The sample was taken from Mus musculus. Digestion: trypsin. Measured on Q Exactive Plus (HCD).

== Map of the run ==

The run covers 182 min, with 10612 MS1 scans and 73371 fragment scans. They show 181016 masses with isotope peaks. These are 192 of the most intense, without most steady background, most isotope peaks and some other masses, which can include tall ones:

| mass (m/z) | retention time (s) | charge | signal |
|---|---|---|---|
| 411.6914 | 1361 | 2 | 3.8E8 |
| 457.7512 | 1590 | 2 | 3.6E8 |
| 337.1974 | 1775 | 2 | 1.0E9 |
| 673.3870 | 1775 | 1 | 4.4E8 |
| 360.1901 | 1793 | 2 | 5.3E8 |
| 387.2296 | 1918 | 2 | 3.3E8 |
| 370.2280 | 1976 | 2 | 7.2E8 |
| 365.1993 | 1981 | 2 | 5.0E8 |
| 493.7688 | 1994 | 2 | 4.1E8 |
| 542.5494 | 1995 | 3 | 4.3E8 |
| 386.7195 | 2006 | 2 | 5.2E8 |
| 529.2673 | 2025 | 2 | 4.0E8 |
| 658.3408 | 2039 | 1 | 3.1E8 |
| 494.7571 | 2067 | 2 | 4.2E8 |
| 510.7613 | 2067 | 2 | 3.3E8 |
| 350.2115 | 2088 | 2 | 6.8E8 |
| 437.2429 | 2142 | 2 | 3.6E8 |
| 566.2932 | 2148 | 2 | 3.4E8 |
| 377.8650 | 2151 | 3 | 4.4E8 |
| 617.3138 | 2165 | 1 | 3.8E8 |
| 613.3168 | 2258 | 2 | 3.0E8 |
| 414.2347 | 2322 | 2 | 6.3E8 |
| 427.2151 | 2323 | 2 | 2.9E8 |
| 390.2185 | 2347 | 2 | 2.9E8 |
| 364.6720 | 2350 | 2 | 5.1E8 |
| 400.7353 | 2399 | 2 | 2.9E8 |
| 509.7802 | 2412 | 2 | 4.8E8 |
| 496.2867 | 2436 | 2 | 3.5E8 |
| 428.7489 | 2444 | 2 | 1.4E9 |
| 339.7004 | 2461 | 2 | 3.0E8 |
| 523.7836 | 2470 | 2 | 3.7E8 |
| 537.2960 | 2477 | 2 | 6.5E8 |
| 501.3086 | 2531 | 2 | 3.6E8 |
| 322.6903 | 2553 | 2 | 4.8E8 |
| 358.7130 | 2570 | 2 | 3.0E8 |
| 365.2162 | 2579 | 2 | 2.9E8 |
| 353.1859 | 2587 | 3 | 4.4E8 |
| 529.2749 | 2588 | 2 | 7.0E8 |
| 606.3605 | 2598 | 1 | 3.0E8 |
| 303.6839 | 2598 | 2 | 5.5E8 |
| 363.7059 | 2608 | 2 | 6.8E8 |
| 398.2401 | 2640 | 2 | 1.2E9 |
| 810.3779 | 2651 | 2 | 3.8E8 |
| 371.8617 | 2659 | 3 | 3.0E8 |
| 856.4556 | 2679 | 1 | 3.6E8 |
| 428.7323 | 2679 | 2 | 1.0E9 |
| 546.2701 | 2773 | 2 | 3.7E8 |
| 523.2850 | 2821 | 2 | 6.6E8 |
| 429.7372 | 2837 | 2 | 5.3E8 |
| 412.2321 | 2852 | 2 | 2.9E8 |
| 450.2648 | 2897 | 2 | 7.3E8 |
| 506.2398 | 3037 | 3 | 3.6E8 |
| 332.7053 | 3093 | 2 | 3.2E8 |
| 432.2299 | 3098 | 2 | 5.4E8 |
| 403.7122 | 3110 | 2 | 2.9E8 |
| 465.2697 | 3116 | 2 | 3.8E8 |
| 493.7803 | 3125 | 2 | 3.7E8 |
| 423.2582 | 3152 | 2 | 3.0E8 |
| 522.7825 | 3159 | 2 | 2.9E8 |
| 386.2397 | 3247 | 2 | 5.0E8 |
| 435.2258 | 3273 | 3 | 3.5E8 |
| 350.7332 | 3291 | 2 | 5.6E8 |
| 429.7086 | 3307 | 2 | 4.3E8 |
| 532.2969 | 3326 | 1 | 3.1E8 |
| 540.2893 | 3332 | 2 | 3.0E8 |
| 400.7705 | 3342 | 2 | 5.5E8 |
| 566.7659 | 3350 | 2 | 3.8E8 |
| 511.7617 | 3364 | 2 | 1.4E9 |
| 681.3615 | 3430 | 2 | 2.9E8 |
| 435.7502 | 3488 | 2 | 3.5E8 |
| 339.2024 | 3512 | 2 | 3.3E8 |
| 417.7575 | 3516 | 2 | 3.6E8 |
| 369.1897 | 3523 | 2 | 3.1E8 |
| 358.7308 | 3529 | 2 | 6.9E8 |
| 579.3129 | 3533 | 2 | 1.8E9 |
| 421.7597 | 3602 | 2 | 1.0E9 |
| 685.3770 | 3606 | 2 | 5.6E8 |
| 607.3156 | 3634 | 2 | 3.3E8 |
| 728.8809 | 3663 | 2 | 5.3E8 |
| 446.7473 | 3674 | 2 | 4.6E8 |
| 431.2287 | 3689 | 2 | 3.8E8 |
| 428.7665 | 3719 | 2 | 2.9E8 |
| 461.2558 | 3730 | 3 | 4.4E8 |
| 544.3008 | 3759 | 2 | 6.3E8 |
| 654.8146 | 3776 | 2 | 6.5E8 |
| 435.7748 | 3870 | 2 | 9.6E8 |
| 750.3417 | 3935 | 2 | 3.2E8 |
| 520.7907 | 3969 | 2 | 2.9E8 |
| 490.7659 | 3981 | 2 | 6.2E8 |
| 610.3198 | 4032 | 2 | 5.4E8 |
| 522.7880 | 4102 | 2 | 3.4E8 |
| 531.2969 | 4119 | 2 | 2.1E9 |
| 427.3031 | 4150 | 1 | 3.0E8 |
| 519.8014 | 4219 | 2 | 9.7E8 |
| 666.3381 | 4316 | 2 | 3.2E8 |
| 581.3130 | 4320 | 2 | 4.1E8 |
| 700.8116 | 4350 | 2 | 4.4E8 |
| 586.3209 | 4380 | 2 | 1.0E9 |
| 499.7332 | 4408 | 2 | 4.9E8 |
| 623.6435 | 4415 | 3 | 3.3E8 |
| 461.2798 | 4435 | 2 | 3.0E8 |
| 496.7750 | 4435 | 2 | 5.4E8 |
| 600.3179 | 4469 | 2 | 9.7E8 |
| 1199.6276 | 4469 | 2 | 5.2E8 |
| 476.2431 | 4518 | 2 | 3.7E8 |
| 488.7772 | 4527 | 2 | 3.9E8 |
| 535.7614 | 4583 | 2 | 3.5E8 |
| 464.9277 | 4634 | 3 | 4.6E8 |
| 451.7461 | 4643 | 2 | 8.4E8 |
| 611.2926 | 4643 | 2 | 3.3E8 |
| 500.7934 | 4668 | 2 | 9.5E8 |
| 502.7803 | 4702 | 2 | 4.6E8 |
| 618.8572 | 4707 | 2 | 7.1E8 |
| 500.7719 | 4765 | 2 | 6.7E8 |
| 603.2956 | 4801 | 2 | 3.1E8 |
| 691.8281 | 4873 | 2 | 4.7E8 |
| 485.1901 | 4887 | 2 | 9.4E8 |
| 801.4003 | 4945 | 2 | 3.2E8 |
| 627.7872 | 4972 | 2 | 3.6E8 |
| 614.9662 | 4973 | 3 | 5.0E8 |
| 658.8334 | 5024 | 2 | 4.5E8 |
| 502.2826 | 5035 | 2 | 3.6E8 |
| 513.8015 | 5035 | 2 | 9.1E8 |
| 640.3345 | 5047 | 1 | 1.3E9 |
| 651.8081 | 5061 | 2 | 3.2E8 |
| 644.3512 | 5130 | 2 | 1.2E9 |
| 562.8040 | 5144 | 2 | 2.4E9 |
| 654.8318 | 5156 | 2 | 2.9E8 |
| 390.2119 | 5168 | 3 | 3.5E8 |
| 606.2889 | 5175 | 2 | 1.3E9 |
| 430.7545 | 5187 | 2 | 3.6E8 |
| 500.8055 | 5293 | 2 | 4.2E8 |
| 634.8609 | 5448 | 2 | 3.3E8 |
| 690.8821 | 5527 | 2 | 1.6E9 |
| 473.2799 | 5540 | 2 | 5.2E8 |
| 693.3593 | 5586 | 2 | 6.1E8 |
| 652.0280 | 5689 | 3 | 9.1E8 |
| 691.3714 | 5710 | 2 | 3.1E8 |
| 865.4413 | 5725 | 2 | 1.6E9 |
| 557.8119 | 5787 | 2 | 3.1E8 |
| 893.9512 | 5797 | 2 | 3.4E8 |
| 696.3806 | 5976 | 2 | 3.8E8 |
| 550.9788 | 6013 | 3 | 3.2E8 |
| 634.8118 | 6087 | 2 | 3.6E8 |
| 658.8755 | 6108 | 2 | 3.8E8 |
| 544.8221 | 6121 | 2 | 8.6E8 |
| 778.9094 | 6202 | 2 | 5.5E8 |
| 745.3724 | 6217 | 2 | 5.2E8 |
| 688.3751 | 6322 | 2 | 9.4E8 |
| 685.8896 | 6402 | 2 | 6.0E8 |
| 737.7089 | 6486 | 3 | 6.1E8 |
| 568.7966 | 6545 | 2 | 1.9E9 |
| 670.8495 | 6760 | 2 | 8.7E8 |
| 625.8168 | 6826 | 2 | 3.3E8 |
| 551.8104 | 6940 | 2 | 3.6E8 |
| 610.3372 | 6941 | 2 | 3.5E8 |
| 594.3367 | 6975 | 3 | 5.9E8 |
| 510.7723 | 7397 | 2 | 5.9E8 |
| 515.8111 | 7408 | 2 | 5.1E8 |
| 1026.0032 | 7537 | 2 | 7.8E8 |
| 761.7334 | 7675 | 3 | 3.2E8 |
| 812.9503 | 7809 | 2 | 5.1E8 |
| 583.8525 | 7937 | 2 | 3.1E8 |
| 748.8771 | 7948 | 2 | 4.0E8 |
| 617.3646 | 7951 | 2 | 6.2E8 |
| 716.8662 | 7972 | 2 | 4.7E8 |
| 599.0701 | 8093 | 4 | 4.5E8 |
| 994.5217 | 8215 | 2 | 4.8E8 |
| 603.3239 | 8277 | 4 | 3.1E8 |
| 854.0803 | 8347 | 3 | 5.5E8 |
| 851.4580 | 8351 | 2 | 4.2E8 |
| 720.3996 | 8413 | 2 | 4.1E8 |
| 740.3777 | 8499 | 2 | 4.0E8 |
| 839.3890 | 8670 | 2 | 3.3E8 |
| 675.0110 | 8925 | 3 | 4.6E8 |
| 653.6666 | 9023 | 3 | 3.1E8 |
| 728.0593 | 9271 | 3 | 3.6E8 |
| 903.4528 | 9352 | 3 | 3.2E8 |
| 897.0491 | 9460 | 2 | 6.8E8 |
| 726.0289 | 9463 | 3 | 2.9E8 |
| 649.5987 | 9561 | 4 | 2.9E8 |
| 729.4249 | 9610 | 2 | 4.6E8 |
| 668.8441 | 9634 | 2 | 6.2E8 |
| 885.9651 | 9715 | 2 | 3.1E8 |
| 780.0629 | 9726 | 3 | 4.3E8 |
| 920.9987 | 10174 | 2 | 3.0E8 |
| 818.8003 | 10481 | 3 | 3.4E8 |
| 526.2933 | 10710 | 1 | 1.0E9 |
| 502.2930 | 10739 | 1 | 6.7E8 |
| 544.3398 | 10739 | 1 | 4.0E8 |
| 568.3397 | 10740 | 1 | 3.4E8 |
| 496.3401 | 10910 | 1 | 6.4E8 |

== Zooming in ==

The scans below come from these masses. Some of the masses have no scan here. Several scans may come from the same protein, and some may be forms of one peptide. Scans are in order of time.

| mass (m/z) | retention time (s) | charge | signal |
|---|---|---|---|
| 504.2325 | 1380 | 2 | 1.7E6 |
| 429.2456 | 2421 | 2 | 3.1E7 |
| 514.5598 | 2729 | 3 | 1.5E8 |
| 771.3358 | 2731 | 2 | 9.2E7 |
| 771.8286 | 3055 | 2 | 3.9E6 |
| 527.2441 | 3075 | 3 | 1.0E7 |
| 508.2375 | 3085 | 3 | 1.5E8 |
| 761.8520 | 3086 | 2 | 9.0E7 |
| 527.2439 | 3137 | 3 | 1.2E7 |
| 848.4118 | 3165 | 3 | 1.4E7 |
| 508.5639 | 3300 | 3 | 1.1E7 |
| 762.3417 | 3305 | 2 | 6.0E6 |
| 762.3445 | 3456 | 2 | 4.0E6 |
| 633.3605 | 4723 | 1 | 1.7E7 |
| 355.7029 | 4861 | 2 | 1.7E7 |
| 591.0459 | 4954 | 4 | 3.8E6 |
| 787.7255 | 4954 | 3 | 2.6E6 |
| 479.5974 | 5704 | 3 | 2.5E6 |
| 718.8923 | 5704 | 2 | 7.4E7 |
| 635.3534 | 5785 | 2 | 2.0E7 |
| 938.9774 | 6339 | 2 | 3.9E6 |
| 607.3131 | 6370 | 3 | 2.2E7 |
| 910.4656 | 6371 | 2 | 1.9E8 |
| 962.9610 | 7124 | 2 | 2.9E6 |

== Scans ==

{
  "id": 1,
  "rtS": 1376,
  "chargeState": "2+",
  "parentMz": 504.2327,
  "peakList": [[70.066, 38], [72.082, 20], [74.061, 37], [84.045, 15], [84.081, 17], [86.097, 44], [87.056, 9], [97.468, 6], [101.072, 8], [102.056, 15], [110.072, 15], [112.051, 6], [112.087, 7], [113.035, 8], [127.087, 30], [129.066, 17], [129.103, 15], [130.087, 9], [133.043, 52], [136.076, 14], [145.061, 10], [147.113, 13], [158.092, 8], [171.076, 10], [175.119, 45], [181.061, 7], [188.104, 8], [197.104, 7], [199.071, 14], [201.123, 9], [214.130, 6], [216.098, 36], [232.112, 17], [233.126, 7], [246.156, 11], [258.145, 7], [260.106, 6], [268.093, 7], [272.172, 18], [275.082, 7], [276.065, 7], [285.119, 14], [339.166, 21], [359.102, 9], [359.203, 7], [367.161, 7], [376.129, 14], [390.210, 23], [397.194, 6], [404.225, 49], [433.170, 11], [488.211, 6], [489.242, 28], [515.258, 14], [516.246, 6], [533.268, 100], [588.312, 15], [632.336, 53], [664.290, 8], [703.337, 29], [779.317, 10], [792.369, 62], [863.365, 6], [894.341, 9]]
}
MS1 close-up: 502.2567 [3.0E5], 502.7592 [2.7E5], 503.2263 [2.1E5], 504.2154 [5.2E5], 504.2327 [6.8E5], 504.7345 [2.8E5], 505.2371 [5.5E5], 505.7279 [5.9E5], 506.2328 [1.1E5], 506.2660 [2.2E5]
Top candidate: TNC(cam)VEGTAR
Certainty: 99%
Alternatives: none in contention
Annotation: V immonium at 72.082, a1 at 74.061, E-H2O immonium at 84.045, N immonium at 87.056, E immonium at 102.056, R-NH3 immonium at 112.087, C(cam) immonium at 133.043, y1-NH3 at 158.092, y1 at 175.119, a2 at 188.104, b2-NH3 at 199.071, b2 at 216.098, internal C(cam)V-CO at 232.112, y2 at 246.156, internal C(cam)V at 260.106, internal NC(cam) at 275.082, b3-NH3 at 359.102, b3 at 376.129, y4 at 404.225, y5-H2O at 515.258, y5-NH3 at 516.246, y5 at 533.268, y6 at 632.336, y7 at 792.369

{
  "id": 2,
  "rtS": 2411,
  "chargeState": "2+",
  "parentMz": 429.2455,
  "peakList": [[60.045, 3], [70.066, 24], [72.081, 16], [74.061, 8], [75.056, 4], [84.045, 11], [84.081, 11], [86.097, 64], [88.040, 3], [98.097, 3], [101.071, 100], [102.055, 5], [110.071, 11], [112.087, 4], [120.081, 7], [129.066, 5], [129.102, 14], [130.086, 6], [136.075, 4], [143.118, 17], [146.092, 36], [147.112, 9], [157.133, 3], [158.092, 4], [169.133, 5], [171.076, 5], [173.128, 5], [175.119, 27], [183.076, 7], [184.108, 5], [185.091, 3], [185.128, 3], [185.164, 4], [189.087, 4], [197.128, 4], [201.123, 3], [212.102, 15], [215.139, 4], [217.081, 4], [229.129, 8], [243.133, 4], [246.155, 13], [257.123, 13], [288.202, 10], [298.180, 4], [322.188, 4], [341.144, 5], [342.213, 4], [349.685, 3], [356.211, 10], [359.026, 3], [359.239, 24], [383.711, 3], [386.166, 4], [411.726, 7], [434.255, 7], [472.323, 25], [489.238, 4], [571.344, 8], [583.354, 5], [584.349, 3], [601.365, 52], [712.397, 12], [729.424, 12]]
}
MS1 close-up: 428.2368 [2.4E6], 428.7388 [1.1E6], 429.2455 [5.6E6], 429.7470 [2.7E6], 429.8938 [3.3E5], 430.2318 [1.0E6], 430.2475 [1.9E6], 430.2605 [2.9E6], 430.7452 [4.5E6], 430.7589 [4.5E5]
Top candidate: (cam)-AQEILAR
Certainty: 90%
Alternatives: none in contention
Annotation: E-H2O immonium at 84.045, L/I immonium at 86.097, a1 at 101.071, E immonium at 102.055, R-NH3 immonium at 112.087, b1 at 129.066, internal LA-CO at 157.133, y1-NH3 at 158.092, y1 at 175.119, internal LA at 185.128, internal EI-CO at 215.139, a2 at 229.129, internal EI at 243.133, y2 at 246.155, b2 at 257.123, y3-NH3 at 342.213, y6-H2O^2+ at 356.211, y3 at 359.239, b3 at 386.166, y4 at 472.323, y5-H2O at 583.354, y5 at 601.365, y6-NH3 at 712.397, y6 at 729.424

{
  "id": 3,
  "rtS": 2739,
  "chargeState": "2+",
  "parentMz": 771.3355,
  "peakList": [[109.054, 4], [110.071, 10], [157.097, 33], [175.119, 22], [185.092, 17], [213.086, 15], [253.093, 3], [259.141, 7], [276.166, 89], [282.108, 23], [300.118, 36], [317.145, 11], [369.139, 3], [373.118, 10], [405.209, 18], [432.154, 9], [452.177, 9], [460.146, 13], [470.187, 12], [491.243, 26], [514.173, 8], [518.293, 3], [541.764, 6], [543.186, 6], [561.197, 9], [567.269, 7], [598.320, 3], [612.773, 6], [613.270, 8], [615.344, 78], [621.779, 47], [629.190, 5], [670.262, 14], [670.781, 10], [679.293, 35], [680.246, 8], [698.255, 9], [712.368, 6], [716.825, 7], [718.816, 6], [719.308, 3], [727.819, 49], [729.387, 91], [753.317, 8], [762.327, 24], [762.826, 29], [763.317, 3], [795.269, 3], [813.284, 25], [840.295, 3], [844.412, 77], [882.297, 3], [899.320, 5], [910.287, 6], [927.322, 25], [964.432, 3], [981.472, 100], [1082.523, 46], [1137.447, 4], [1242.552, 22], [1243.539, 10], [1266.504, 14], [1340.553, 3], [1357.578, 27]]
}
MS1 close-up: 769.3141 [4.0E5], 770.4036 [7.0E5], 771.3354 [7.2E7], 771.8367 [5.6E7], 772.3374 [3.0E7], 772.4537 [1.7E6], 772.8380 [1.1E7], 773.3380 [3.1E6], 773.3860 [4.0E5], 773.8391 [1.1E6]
Top candidate: SPDC(cam)THDNPLETR
Certainty: 99%
Alternatives: none in contention
Annotation: H immonium at 110.071, a2 at 157.097, y1 at 175.119, b2 at 185.092, internal PD at 213.086, internal HD at 253.093, y2-NH3 at 259.141, y2 at 276.166, b3-H2O at 282.108, b3 at 300.118, internal PDC(cam) at 373.118, y3 at 405.209, a4 at 432.154, b4 at 460.146, y8^2+ at 491.243, internal DC(cam)TH at 514.173, y4 at 518.293, y9^2+ at 541.764, b5-H2O at 543.186, b5 at 561.197, y5-NH3 at 598.320, y10-H2O^2+ at 612.773, y10-NH3^2+ at 613.270, y5 at 615.344, y10^2+ at 621.779, a6 at 670.262, y11-NH3^2+ at 670.781, y11^2+ at 679.293, b6-H2O at 680.246, b6 at 698.255, y6-NH3 at 712.368, y12-H2O^2+ at 718.816, y12-NH3^2+ at 719.308, y12^2+ at 727.819, y6 at 729.387, precursor-H2O^2+ at 762.327, precursor-NH3^2+ at 762.826, b7-H2O at 795.269, b7 at 813.284, y7 at 844.412, b8 at 927.322, y8 at 981.472, y9 at 1082.523, y10 at 1242.552, b11 at 1266.504, y11-NH3 at 1340.553, y11 at 1357.578

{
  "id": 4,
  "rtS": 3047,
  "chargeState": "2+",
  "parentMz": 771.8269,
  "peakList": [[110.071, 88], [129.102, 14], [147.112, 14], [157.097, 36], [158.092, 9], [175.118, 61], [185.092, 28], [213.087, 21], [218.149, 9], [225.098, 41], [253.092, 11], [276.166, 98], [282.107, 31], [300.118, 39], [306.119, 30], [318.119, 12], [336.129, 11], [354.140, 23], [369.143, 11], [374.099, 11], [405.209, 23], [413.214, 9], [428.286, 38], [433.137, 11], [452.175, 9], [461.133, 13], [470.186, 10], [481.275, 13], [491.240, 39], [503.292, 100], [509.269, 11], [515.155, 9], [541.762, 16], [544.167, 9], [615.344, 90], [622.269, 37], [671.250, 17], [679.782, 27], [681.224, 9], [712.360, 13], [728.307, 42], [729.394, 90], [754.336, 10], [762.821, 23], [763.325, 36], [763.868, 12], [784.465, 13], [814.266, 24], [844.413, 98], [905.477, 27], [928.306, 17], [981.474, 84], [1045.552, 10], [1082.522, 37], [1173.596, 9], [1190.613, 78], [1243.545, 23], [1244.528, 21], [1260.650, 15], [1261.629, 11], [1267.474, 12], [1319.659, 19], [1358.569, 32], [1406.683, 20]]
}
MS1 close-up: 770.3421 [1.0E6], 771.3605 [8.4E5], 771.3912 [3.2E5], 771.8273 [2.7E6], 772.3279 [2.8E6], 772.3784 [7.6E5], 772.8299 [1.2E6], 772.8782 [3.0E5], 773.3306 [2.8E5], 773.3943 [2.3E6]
Top candidate: unidentified

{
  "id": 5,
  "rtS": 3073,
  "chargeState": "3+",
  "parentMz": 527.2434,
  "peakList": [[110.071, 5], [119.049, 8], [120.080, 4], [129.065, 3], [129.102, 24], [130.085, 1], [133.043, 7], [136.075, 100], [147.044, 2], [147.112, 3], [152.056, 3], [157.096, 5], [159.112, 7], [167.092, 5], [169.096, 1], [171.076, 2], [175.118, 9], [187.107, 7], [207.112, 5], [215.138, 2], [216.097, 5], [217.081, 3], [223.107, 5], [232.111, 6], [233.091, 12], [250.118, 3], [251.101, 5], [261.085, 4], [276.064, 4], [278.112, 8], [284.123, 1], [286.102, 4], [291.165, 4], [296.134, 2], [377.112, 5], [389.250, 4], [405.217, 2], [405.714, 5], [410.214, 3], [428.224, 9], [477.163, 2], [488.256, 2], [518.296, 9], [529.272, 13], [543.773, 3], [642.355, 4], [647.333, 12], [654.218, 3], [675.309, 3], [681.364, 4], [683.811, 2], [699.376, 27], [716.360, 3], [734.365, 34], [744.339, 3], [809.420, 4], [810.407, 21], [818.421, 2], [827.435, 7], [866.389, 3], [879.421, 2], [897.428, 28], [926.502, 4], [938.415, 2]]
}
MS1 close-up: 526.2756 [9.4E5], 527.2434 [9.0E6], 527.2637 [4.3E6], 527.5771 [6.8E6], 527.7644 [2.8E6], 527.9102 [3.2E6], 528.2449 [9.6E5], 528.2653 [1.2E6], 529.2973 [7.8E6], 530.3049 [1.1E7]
Top candidate: YNTDC(cam)VQGLTH(cam)SK
Certainty: 45%
Alternatives: none in contention
Annotation: H immonium at 110.071, y1-H2O at 129.102, y1-NH3 at 130.085, C(cam) immonium at 133.043, Y immonium at 136.075, y1 at 147.112, internal LT at 215.138, internal NT at 216.097, internal TD at 217.081, a2 at 250.118, b2-NH3 at 261.085, internal DC(cam) at 276.064, b2 at 278.112, internal TH(cam) at 296.134, internal TDC(cam) at 377.112, y7-H2O^2+ at 405.217, y3-H2O at 410.214, y3 at 428.224, b4-NH3 at 477.163, y4 at 529.272, y9^2+ at 543.773, y5 at 642.355, b5 at 654.218, y6-H2O at 681.364, y6 at 699.376, y7-H2O at 809.420, y7-NH3 at 810.407, y7 at 827.435, y8 at 926.502

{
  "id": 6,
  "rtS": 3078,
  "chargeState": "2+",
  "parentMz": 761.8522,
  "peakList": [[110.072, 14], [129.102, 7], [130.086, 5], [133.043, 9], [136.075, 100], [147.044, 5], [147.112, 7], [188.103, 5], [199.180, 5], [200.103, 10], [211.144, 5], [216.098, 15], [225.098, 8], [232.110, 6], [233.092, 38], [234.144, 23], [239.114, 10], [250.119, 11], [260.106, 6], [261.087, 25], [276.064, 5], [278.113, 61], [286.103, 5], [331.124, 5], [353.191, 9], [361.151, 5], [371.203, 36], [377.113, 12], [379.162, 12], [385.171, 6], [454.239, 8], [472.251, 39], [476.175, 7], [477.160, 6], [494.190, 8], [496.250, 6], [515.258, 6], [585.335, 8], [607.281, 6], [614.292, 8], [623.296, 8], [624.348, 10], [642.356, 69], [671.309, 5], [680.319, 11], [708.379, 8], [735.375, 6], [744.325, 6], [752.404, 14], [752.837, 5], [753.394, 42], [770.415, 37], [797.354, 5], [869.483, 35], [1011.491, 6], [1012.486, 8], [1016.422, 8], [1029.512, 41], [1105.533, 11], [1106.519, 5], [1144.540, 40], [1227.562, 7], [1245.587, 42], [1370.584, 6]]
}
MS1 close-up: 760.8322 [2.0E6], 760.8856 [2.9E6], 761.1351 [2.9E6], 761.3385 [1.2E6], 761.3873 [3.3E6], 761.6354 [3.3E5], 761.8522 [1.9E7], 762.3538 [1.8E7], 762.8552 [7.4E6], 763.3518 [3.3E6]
Top candidate: YNTDC(cam)VQGLTHSK
Certainty: 99%
Alternatives: none in contention
Annotation: H immonium at 110.072, y1-H2O at 129.102, y1-NH3 at 130.086, C(cam) immonium at 133.043, Y immonium at 136.075, y1 at 147.112, internal NT-CO at 188.103, internal NT at 216.098, internal HS at 225.098, y2 at 234.144, internal TH at 239.114, a2 at 250.119, b2-H2O at 260.106, b2-NH3 at 261.087, internal DC(cam) at 276.064, b2 at 278.113, internal NTD at 331.124, y3-H2O at 353.191, b3-H2O at 361.151, y3 at 371.203, internal TDC(cam) at 377.113, b3 at 379.162, y4-H2O at 454.239, y4 at 472.251, b4-H2O at 476.175, b4-NH3 at 477.160, b4 at 494.190, y9^2+ at 515.258, y5 at 585.335, y11-H2O^2+ at 614.292, y11^2+ at 623.296, y6-H2O at 624.348, y6 at 642.356, y12-H2O^2+ at 671.309, y12^2+ at 680.319, y7-H2O at 752.404, y7-NH3 at 753.394, y7 at 770.415, y8 at 869.483, y9-NH3 at 1012.486, y9 at 1029.512, y10 at 1144.540, y11 at 1245.587

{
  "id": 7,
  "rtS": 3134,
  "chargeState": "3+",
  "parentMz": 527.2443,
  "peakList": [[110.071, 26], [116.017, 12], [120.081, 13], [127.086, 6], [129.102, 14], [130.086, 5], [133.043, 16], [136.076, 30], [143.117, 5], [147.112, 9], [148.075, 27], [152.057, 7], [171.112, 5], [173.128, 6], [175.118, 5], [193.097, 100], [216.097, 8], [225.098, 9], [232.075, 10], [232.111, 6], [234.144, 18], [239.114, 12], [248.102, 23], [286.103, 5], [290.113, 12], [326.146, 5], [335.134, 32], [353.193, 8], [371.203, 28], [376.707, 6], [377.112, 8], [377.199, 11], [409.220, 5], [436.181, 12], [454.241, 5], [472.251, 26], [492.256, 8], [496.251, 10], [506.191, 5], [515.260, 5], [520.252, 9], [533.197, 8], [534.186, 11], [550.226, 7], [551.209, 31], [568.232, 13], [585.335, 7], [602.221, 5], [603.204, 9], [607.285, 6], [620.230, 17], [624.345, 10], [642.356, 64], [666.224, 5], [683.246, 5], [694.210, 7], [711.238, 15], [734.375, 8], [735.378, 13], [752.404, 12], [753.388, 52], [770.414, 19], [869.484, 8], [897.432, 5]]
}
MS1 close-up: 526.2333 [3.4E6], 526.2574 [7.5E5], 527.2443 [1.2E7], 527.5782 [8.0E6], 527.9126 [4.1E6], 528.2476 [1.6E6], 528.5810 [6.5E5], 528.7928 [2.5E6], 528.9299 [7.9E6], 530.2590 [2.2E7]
Against scan 6, the neutral mass is about 57.02 Da heavier. Shared peaks include scan 6's y2, y3, y4, y5, y6, y7, y8 and y9^2+. Shifted by that mass: scan 6's b2 to 335.134, b3 to 436.181, b4 to 551.209.
Top candidate: (cam)-YNTDC(cam)VQGLTHSK
Certainty: 75%
Alternatives: none in contention
Annotation: H immonium at 110.071, y1-H2O at 129.102, y1-NH3 at 130.086, C(cam) immonium at 133.043, Y immonium at 136.076, internal GL-CO at 143.117, y1 at 147.112, internal GL at 171.112, a1 at 193.097, internal NT at 216.097, internal HS at 225.098, y2 at 234.144, internal TH at 239.114, internal THS at 326.146, b2 at 335.134, y3-H2O at 353.193, y3 at 371.203, y7-H2O^2+ at 376.707, internal TDC(cam) at 377.112, y7-NH3^2+ at 377.199, internal GLTH at 409.220, b3 at 436.181, y4-H2O at 454.241, y4 at 472.251, y9^2+ at 515.260, b4-H2O at 533.197, b4-NH3 at 534.186, b4 at 551.209, y5 at 585.335, y6-H2O at 624.345, y6 at 642.356, a5 at 683.246, b5-NH3 at 694.210, b5 at 711.238, y7-H2O at 752.404, y7-NH3 at 753.388, y7 at 770.414, y8 at 869.484

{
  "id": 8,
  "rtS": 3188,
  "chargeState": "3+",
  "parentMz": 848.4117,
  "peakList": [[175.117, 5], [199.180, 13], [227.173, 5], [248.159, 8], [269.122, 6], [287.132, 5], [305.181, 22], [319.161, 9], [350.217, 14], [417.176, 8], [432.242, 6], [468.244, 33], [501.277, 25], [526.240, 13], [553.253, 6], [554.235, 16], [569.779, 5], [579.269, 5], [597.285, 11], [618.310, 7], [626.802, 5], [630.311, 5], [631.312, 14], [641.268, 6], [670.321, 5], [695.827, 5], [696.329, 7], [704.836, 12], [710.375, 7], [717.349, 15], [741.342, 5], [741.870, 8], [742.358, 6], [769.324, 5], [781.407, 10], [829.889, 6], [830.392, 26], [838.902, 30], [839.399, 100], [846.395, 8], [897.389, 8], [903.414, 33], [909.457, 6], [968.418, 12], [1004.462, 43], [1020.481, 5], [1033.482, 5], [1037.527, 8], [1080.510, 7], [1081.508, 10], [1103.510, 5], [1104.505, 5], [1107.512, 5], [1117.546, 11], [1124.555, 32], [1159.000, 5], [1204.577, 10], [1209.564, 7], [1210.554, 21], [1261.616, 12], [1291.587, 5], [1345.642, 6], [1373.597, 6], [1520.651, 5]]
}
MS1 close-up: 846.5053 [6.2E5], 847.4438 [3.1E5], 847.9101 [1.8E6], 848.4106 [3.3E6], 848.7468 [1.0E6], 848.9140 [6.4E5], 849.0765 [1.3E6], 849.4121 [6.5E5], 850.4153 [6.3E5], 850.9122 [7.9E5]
Top candidate: IISAH(cam)GC(cam)KVDNSSLTGESEPQTR
Certainty: 35%
Alternatives: IISAHGC(cam)K(cam)VDNSSLTGESEPQTR (prob. 20%); (cam)-IISAHGC(cam)KVDNSSLTGESEPQTR (prob. 10%)
The fragments leave the site open.
Annotation, assuming the first: y1 at 175.117, a2 at 199.180, b2 at 227.173, y4 at 501.277, b10^2+ at 569.779, b11^2+ at 626.802, y5 at 630.311, b12^2+ at 670.321, b13-H2O^2+ at 704.836, y6 at 717.349, y7 at 846.395, y8 at 903.414, y9 at 1004.462, y10 at 1117.546, y21^2+ at 1159.000, y11 at 1204.577, y12 at 1291.587, y14 at 1520.651

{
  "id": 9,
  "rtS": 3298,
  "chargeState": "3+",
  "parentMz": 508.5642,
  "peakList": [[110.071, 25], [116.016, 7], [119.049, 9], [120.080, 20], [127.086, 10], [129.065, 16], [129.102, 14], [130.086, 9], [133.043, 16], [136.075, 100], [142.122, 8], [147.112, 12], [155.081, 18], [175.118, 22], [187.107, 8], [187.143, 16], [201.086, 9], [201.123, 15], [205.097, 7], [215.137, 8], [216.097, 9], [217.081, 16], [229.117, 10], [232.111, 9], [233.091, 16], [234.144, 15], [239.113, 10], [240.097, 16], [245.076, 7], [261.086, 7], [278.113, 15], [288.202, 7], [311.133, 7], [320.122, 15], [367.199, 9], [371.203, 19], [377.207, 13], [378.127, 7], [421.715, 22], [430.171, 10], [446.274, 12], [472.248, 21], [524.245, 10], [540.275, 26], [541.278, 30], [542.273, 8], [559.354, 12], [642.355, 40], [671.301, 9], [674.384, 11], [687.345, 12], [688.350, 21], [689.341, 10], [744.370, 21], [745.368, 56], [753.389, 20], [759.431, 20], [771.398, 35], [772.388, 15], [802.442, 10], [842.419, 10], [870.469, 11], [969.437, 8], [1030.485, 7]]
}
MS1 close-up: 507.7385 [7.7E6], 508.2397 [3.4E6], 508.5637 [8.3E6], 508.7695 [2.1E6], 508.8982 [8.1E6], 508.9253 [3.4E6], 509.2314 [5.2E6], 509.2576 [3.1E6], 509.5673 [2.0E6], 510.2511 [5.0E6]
Against scan 6, this peptide measures about 0.98 Da heavier. Shared peaks include scan 6's b2, y1, y2, y3, y4 and y6. Moved by the same mass: that scan's y7 to 771.398, y8 to 870.469, y9 to 1030.485.
Top candidate: YNTDC(cam)VQ(deam)GLTHSK
Certainty: 99%
Alternatives: none in contention
Annotation: H immonium at 110.071, y1-H2O at 129.102, y1-NH3 at 130.086, C(cam) immonium at 133.043, Y immonium at 136.075, y1 at 147.112, y2 at 234.144, b2-NH3 at 261.086, b2 at 278.113, y3 at 371.203, y4 at 472.248, y6 at 642.355, y7-H2O at 753.389, y7 at 771.398, y8 at 870.469, y9 at 1030.485

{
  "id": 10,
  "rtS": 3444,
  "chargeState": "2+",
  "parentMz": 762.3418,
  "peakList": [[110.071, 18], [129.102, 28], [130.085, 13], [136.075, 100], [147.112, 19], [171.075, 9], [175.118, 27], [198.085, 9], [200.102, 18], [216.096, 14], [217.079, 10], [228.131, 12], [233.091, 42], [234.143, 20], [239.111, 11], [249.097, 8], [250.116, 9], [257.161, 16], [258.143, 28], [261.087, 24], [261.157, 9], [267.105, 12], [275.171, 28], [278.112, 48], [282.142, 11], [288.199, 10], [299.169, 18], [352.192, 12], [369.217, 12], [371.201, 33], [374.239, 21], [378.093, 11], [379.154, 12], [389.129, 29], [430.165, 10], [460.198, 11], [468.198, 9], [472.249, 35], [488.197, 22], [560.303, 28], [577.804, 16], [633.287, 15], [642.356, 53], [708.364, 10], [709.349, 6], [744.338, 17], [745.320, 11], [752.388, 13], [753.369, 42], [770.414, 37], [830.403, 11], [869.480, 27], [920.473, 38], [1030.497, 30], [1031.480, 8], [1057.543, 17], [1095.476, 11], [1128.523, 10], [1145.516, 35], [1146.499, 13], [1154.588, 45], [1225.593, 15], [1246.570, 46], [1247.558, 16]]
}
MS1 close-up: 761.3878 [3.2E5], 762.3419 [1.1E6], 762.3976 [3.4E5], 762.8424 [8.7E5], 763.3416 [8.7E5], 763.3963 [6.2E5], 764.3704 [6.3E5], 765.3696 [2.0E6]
Top candidate: unassigned

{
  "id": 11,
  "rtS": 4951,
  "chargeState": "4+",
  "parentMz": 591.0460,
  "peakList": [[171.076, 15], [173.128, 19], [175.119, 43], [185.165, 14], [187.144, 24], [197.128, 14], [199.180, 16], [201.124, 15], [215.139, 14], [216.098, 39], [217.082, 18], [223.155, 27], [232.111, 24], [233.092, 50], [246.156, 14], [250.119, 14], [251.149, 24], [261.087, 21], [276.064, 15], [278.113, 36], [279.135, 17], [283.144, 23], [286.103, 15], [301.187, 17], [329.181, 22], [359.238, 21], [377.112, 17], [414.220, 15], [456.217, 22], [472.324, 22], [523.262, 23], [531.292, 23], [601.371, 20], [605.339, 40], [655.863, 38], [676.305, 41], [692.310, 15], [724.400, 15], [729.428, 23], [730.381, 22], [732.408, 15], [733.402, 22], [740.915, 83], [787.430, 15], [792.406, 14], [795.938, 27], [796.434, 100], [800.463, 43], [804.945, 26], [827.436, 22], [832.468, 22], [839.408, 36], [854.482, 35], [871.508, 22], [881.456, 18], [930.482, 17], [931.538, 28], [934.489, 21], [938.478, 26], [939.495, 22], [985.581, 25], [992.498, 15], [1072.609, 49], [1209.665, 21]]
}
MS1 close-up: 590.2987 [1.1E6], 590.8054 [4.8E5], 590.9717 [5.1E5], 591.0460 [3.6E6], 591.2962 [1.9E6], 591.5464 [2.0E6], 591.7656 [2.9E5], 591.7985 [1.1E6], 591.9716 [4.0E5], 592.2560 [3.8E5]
Compared with scan 6, this peptide measures about 838.47 Da heavier. The peaks in common include that scan's b2. Shifted by that mass, divided by the ion's charge: that scan's y1 to 985.581 (y8 here), y2 to 1072.609 (y9 here), y3 to 1209.665 (y10 here), y9^2+ to 934.489 (y16^2+ here).
Top candidate: YNTDC(cam)VQGLTHSK(cam)AQEILAR
Certainty: 90%
Alternatives: none in contention
Annotation: y1 at 175.119, internal LT-CO at 187.144, internal LT-H2O at 197.128, internal LT at 215.139, internal NT at 216.098, internal TD at 217.082, y2 at 246.156, a2 at 250.119, b2-NH3 at 261.087, internal DC(cam) at 276.064, b2 at 278.113, y5^2+ at 301.187, y3 at 359.238, internal TDC(cam) at 377.112, y4 at 472.324, y5 at 601.371, y10^2+ at 605.339, y11^2+ at 655.863, y6 at 729.428, y13-NH3^2+ at 732.408, y13^2+ at 740.915, y14-H2O^2+ at 795.938, y14-NH3^2+ at 796.434, y7 at 800.463, y14^2+ at 804.945, y15^2+ at 854.482, y16^2+ at 934.489, y8 at 985.581, y9 at 1072.609, y10 at 1209.665

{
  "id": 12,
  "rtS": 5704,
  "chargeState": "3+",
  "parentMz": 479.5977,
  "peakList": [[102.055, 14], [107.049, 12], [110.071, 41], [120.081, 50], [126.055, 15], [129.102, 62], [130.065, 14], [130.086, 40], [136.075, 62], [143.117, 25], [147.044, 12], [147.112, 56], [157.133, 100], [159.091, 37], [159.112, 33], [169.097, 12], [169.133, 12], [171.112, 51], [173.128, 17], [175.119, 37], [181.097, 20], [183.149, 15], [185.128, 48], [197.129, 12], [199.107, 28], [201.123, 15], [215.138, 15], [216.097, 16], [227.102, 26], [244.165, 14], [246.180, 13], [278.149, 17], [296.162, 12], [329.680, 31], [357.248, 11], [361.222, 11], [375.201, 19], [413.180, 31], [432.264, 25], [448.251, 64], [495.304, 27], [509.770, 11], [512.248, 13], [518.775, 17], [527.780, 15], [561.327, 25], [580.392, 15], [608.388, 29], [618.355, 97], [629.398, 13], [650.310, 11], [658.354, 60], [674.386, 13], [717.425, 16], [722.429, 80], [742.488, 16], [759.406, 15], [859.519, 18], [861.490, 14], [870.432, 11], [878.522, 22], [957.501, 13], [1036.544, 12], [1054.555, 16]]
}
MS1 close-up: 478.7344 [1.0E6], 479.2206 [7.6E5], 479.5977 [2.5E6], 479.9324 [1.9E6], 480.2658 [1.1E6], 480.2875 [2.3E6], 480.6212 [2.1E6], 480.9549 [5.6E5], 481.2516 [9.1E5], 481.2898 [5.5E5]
Top candidate: ALTPPPTTPEWVK
Certainty: 99%
Alternatives: none in contention
Annotation: E immonium at 102.055, y1-H2O at 129.102, y1-NH3 at 130.086, y1 at 147.112, a2 at 157.133, W immonium at 159.091, b2 at 185.128, y2 at 246.180, internal TPP-H2O at 278.149, internal TPP at 296.162, y5^2+ at 329.680, internal PEW at 413.180, y3 at 432.264, internal PEWV at 512.248, y9-H2O^2+ at 518.775, y9^2+ at 527.780, y5 at 658.354, y6 at 759.406, y8 at 957.501, y9-H2O at 1036.544, y9 at 1054.555

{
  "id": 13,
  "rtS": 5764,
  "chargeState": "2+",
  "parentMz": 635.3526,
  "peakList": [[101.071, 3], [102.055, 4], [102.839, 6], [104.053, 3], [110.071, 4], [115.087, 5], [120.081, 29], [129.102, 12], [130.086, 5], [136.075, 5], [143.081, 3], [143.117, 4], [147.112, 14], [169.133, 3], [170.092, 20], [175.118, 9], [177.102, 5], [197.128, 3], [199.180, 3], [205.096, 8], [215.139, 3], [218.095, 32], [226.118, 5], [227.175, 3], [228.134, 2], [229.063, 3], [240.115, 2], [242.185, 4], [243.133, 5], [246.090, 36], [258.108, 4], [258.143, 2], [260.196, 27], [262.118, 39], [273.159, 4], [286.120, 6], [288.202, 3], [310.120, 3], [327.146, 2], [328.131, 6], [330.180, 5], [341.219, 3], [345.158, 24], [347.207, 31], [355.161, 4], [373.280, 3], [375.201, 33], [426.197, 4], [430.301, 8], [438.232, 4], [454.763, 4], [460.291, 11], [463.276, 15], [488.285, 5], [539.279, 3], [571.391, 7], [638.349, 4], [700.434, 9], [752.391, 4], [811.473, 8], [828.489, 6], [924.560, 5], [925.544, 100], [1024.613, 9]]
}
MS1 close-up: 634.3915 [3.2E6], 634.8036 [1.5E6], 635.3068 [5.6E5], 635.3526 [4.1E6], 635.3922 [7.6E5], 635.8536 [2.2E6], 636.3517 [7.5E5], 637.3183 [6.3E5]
Top candidate: NMVPQQ(deam)ALVIR
Certainty: 98%
Alternatives: none in contention
Annotation: Q immonium at 101.071, M immonium at 104.053, internal VP-CO at 169.133, y1 at 175.118, internal VP at 197.128, a2 at 218.095, internal PQ at 226.118, b2-NH3 at 229.063, b2 at 246.090, internal QQ(deam) at 258.108, y2 at 288.202, b3-H2O at 327.146, b3-NH3 at 328.131, b3 at 345.158, internal PQQ(deam) at 355.161, internal PQQ(deam)A at 426.197, y8-NH3^2+ at 454.763, y8^2+ at 463.276, internal PQQ(deam)AL at 539.279, y5 at 571.391, internal PQQ(deam)ALV at 638.349, y6 at 700.434, y7 at 828.489, y8 at 925.544, y9 at 1024.613

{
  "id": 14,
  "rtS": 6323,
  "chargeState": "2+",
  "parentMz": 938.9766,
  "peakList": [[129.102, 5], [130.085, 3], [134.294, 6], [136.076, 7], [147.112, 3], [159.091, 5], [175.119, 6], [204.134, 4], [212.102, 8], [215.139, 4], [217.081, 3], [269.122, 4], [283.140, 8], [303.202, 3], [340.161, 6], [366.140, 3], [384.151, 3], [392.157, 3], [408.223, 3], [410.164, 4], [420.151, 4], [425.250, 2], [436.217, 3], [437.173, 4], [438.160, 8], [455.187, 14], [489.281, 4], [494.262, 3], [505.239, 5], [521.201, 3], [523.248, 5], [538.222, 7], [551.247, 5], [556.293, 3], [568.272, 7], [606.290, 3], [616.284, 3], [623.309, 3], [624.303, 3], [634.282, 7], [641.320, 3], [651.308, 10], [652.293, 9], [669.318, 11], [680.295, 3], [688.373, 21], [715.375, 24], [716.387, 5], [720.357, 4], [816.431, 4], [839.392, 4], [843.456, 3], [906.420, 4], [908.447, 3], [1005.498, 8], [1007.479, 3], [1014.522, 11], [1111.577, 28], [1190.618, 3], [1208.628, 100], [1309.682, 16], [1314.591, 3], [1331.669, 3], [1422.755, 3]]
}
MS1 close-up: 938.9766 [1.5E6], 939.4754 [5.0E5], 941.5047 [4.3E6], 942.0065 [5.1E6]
Top candidate: unidentified

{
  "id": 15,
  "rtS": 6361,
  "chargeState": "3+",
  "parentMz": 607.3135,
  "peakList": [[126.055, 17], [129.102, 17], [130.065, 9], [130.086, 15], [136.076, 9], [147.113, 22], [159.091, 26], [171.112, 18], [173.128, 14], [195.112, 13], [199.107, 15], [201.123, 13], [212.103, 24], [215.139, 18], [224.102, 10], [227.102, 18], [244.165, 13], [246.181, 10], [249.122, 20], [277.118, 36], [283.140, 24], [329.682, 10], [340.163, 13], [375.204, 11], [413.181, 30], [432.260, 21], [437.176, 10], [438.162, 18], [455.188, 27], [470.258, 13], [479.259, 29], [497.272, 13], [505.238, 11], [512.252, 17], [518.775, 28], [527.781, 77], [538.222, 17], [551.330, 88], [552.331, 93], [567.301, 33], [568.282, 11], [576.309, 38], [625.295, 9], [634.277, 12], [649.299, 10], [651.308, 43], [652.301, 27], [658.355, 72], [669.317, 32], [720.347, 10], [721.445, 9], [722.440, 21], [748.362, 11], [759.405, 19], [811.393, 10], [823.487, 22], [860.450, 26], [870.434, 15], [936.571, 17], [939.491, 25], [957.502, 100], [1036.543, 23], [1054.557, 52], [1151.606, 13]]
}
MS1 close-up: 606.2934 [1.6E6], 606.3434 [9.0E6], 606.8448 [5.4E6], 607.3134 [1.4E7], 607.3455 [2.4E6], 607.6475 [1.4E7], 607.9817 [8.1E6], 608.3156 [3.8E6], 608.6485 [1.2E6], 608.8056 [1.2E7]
Compared with scan 12, this peptide measures about 383.15 Da heavier. Recurring here: that scan's y2, y3, y5, y5^2+, y6, y8, y9 and y9^2+.
Top candidate: DGPNALTPPPTTPEWVK
Certainty: 99%
Alternatives: none in contention
Annotation: y1-H2O at 129.102, y1-NH3 at 130.086, y1 at 147.113, W immonium at 159.091, internal TP-CO at 171.112, internal PP at 195.112, internal TP at 199.107, internal PN at 212.103, internal LT at 215.139, internal PE at 227.102, y2 at 246.181, internal PNA at 283.140, y5^2+ at 329.682, internal GPNA at 340.163, internal PEW at 413.181, y3 at 432.260, b5-H2O at 437.176, b5-NH3 at 438.162, b5 at 455.188, y8^2+ at 479.259, internal PNALT at 497.272, internal PEWV at 512.252, y9-H2O^2+ at 518.775, y9^2+ at 527.781, y10-H2O^2+ at 567.301, y10^2+ at 576.309, b7-H2O at 651.308, y5 at 658.355, b7 at 669.317, b8-H2O at 748.362, y6 at 759.405, y7 at 860.450, y8-H2O at 939.491, y8 at 957.502, y9-H2O at 1036.543, y9 at 1054.557, y10 at 1151.606

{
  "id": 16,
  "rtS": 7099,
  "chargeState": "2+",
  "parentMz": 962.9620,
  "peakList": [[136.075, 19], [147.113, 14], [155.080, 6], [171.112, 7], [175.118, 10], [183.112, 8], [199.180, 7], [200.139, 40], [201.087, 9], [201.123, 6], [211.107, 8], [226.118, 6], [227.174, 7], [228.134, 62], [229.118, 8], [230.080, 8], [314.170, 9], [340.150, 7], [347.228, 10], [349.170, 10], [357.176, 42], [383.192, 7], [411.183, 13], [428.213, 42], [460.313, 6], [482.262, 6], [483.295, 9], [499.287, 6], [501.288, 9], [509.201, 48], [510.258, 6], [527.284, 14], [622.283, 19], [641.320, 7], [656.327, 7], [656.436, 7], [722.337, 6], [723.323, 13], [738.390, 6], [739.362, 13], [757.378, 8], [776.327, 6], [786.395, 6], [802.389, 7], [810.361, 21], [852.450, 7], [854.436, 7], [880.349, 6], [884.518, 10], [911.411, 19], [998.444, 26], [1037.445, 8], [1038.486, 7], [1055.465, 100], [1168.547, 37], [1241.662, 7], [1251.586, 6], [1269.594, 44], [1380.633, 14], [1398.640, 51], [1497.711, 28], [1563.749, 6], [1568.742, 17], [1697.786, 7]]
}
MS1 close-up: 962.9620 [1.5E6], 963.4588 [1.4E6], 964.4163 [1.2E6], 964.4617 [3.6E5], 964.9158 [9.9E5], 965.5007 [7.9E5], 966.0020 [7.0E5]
Top candidate: NLEAVETLGSTSTIC(cam)SDK
Certainty: 99%
Alternatives: none in contention
Annotation: y1 at 147.113, internal AV at 171.112, a2 at 200.139, internal EA at 201.087, internal VE-CO at 201.123, b2-NH3 at 211.107, b2 at 228.134, internal VE at 229.118, internal LEA at 314.170, b3-NH3 at 340.150, y3 at 349.170, b3 at 357.176, b4-NH3 at 411.183, b4 at 428.213, a5 at 499.287, y4 at 509.201, b5-NH3 at 510.258, b5 at 527.284, y5 at 622.283, b6 at 656.327, b7-H2O at 739.362, b7 at 757.378, y7 at 810.361, b8-H2O at 852.450, y8 at 911.411, y9 at 998.444, y10-H2O at 1037.445, y10 at 1055.465, y11 at 1168.547, y12-H2O at 1251.586, y12 at 1269.594, y13-H2O at 1380.633, y13 at 1398.640, y14 at 1497.711, y15 at 1568.742, y16 at 1697.786

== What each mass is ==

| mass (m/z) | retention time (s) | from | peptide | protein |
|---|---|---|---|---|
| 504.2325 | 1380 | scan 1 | TNC(cam)VEGTAR | Atp1a3 (or a close relative) |
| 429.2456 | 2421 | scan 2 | (cam)-AQEILAR | Atp1a3 |
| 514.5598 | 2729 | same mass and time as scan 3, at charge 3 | SPDC(cam)THDNPLETR | Atp1a3 |
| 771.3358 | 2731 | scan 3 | SPDC(cam)THDNPLETR | Atp1a3 |
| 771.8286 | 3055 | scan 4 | not assigned | - |
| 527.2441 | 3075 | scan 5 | YNTDC(cam)VQGLTH(cam)SK (only a guess) | Atp1a3, if the peptide is right |
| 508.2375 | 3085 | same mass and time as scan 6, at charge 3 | YNTDC(cam)VQGLTHSK | Atp1a3 |
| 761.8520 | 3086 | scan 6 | YNTDC(cam)VQGLTHSK | Atp1a3 |
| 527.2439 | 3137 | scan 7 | (cam)-YNTDC(cam)VQGLTHSK (uncertain) | Atp1a3, if the peptide is right |
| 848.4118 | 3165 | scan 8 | IISAH(cam)GC(cam)KVDNSSLTGESEPQTR (only a guess) | Atp1a3, if the peptide is right |
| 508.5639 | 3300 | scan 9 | YNTDC(cam)VQ(deam)GLTHSK | Atp1a3 |
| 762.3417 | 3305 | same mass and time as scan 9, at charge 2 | YNTDC(cam)VQ(deam)GLTHSK | Atp1a3 |
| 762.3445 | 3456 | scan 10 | not assigned | - |
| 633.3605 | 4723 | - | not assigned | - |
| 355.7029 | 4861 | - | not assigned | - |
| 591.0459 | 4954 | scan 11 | YNTDC(cam)VQGLTHSK(cam)AQEILAR | Atp1a3 |
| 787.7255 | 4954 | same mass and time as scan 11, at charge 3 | YNTDC(cam)VQGLTHSK(cam)AQEILAR | Atp1a3 |
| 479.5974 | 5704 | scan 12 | ALTPPPTTPEWVK | Atp1a3 (or a close relative) |
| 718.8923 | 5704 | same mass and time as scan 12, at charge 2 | ALTPPPTTPEWVK | Atp1a3 (or a close relative) |
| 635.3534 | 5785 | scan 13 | NMVPQQ(deam)ALVIR | Atp1a3 (or a close relative) |
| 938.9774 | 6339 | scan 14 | not assigned | - |
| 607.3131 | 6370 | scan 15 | DGPNALTPPPTTPEWVK | Atp1a3 (or a close relative) |
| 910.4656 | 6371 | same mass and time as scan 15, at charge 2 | DGPNALTPPPTTPEWVK | Atp1a3 (or a close relative) |
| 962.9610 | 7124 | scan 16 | NLEAVETLGSTSTIC(cam)SDK | Atp1a3 (or a close relative) |

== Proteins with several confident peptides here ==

- Scans 1, 2, 3, 6, 9, 11, 12, 13, 15 and 16: 9 peptides of Sodium/potassium-transporting ATPase subunit alpha-3 (Atp1a3, Q6PIC6). These scans cover residues 45-81, 153-163, 218-230, 237-245 and 350-367 of its 1013 residues. 5 of the peptides could also come from a close relative. Scans 5, 7 and 8 may belong here too.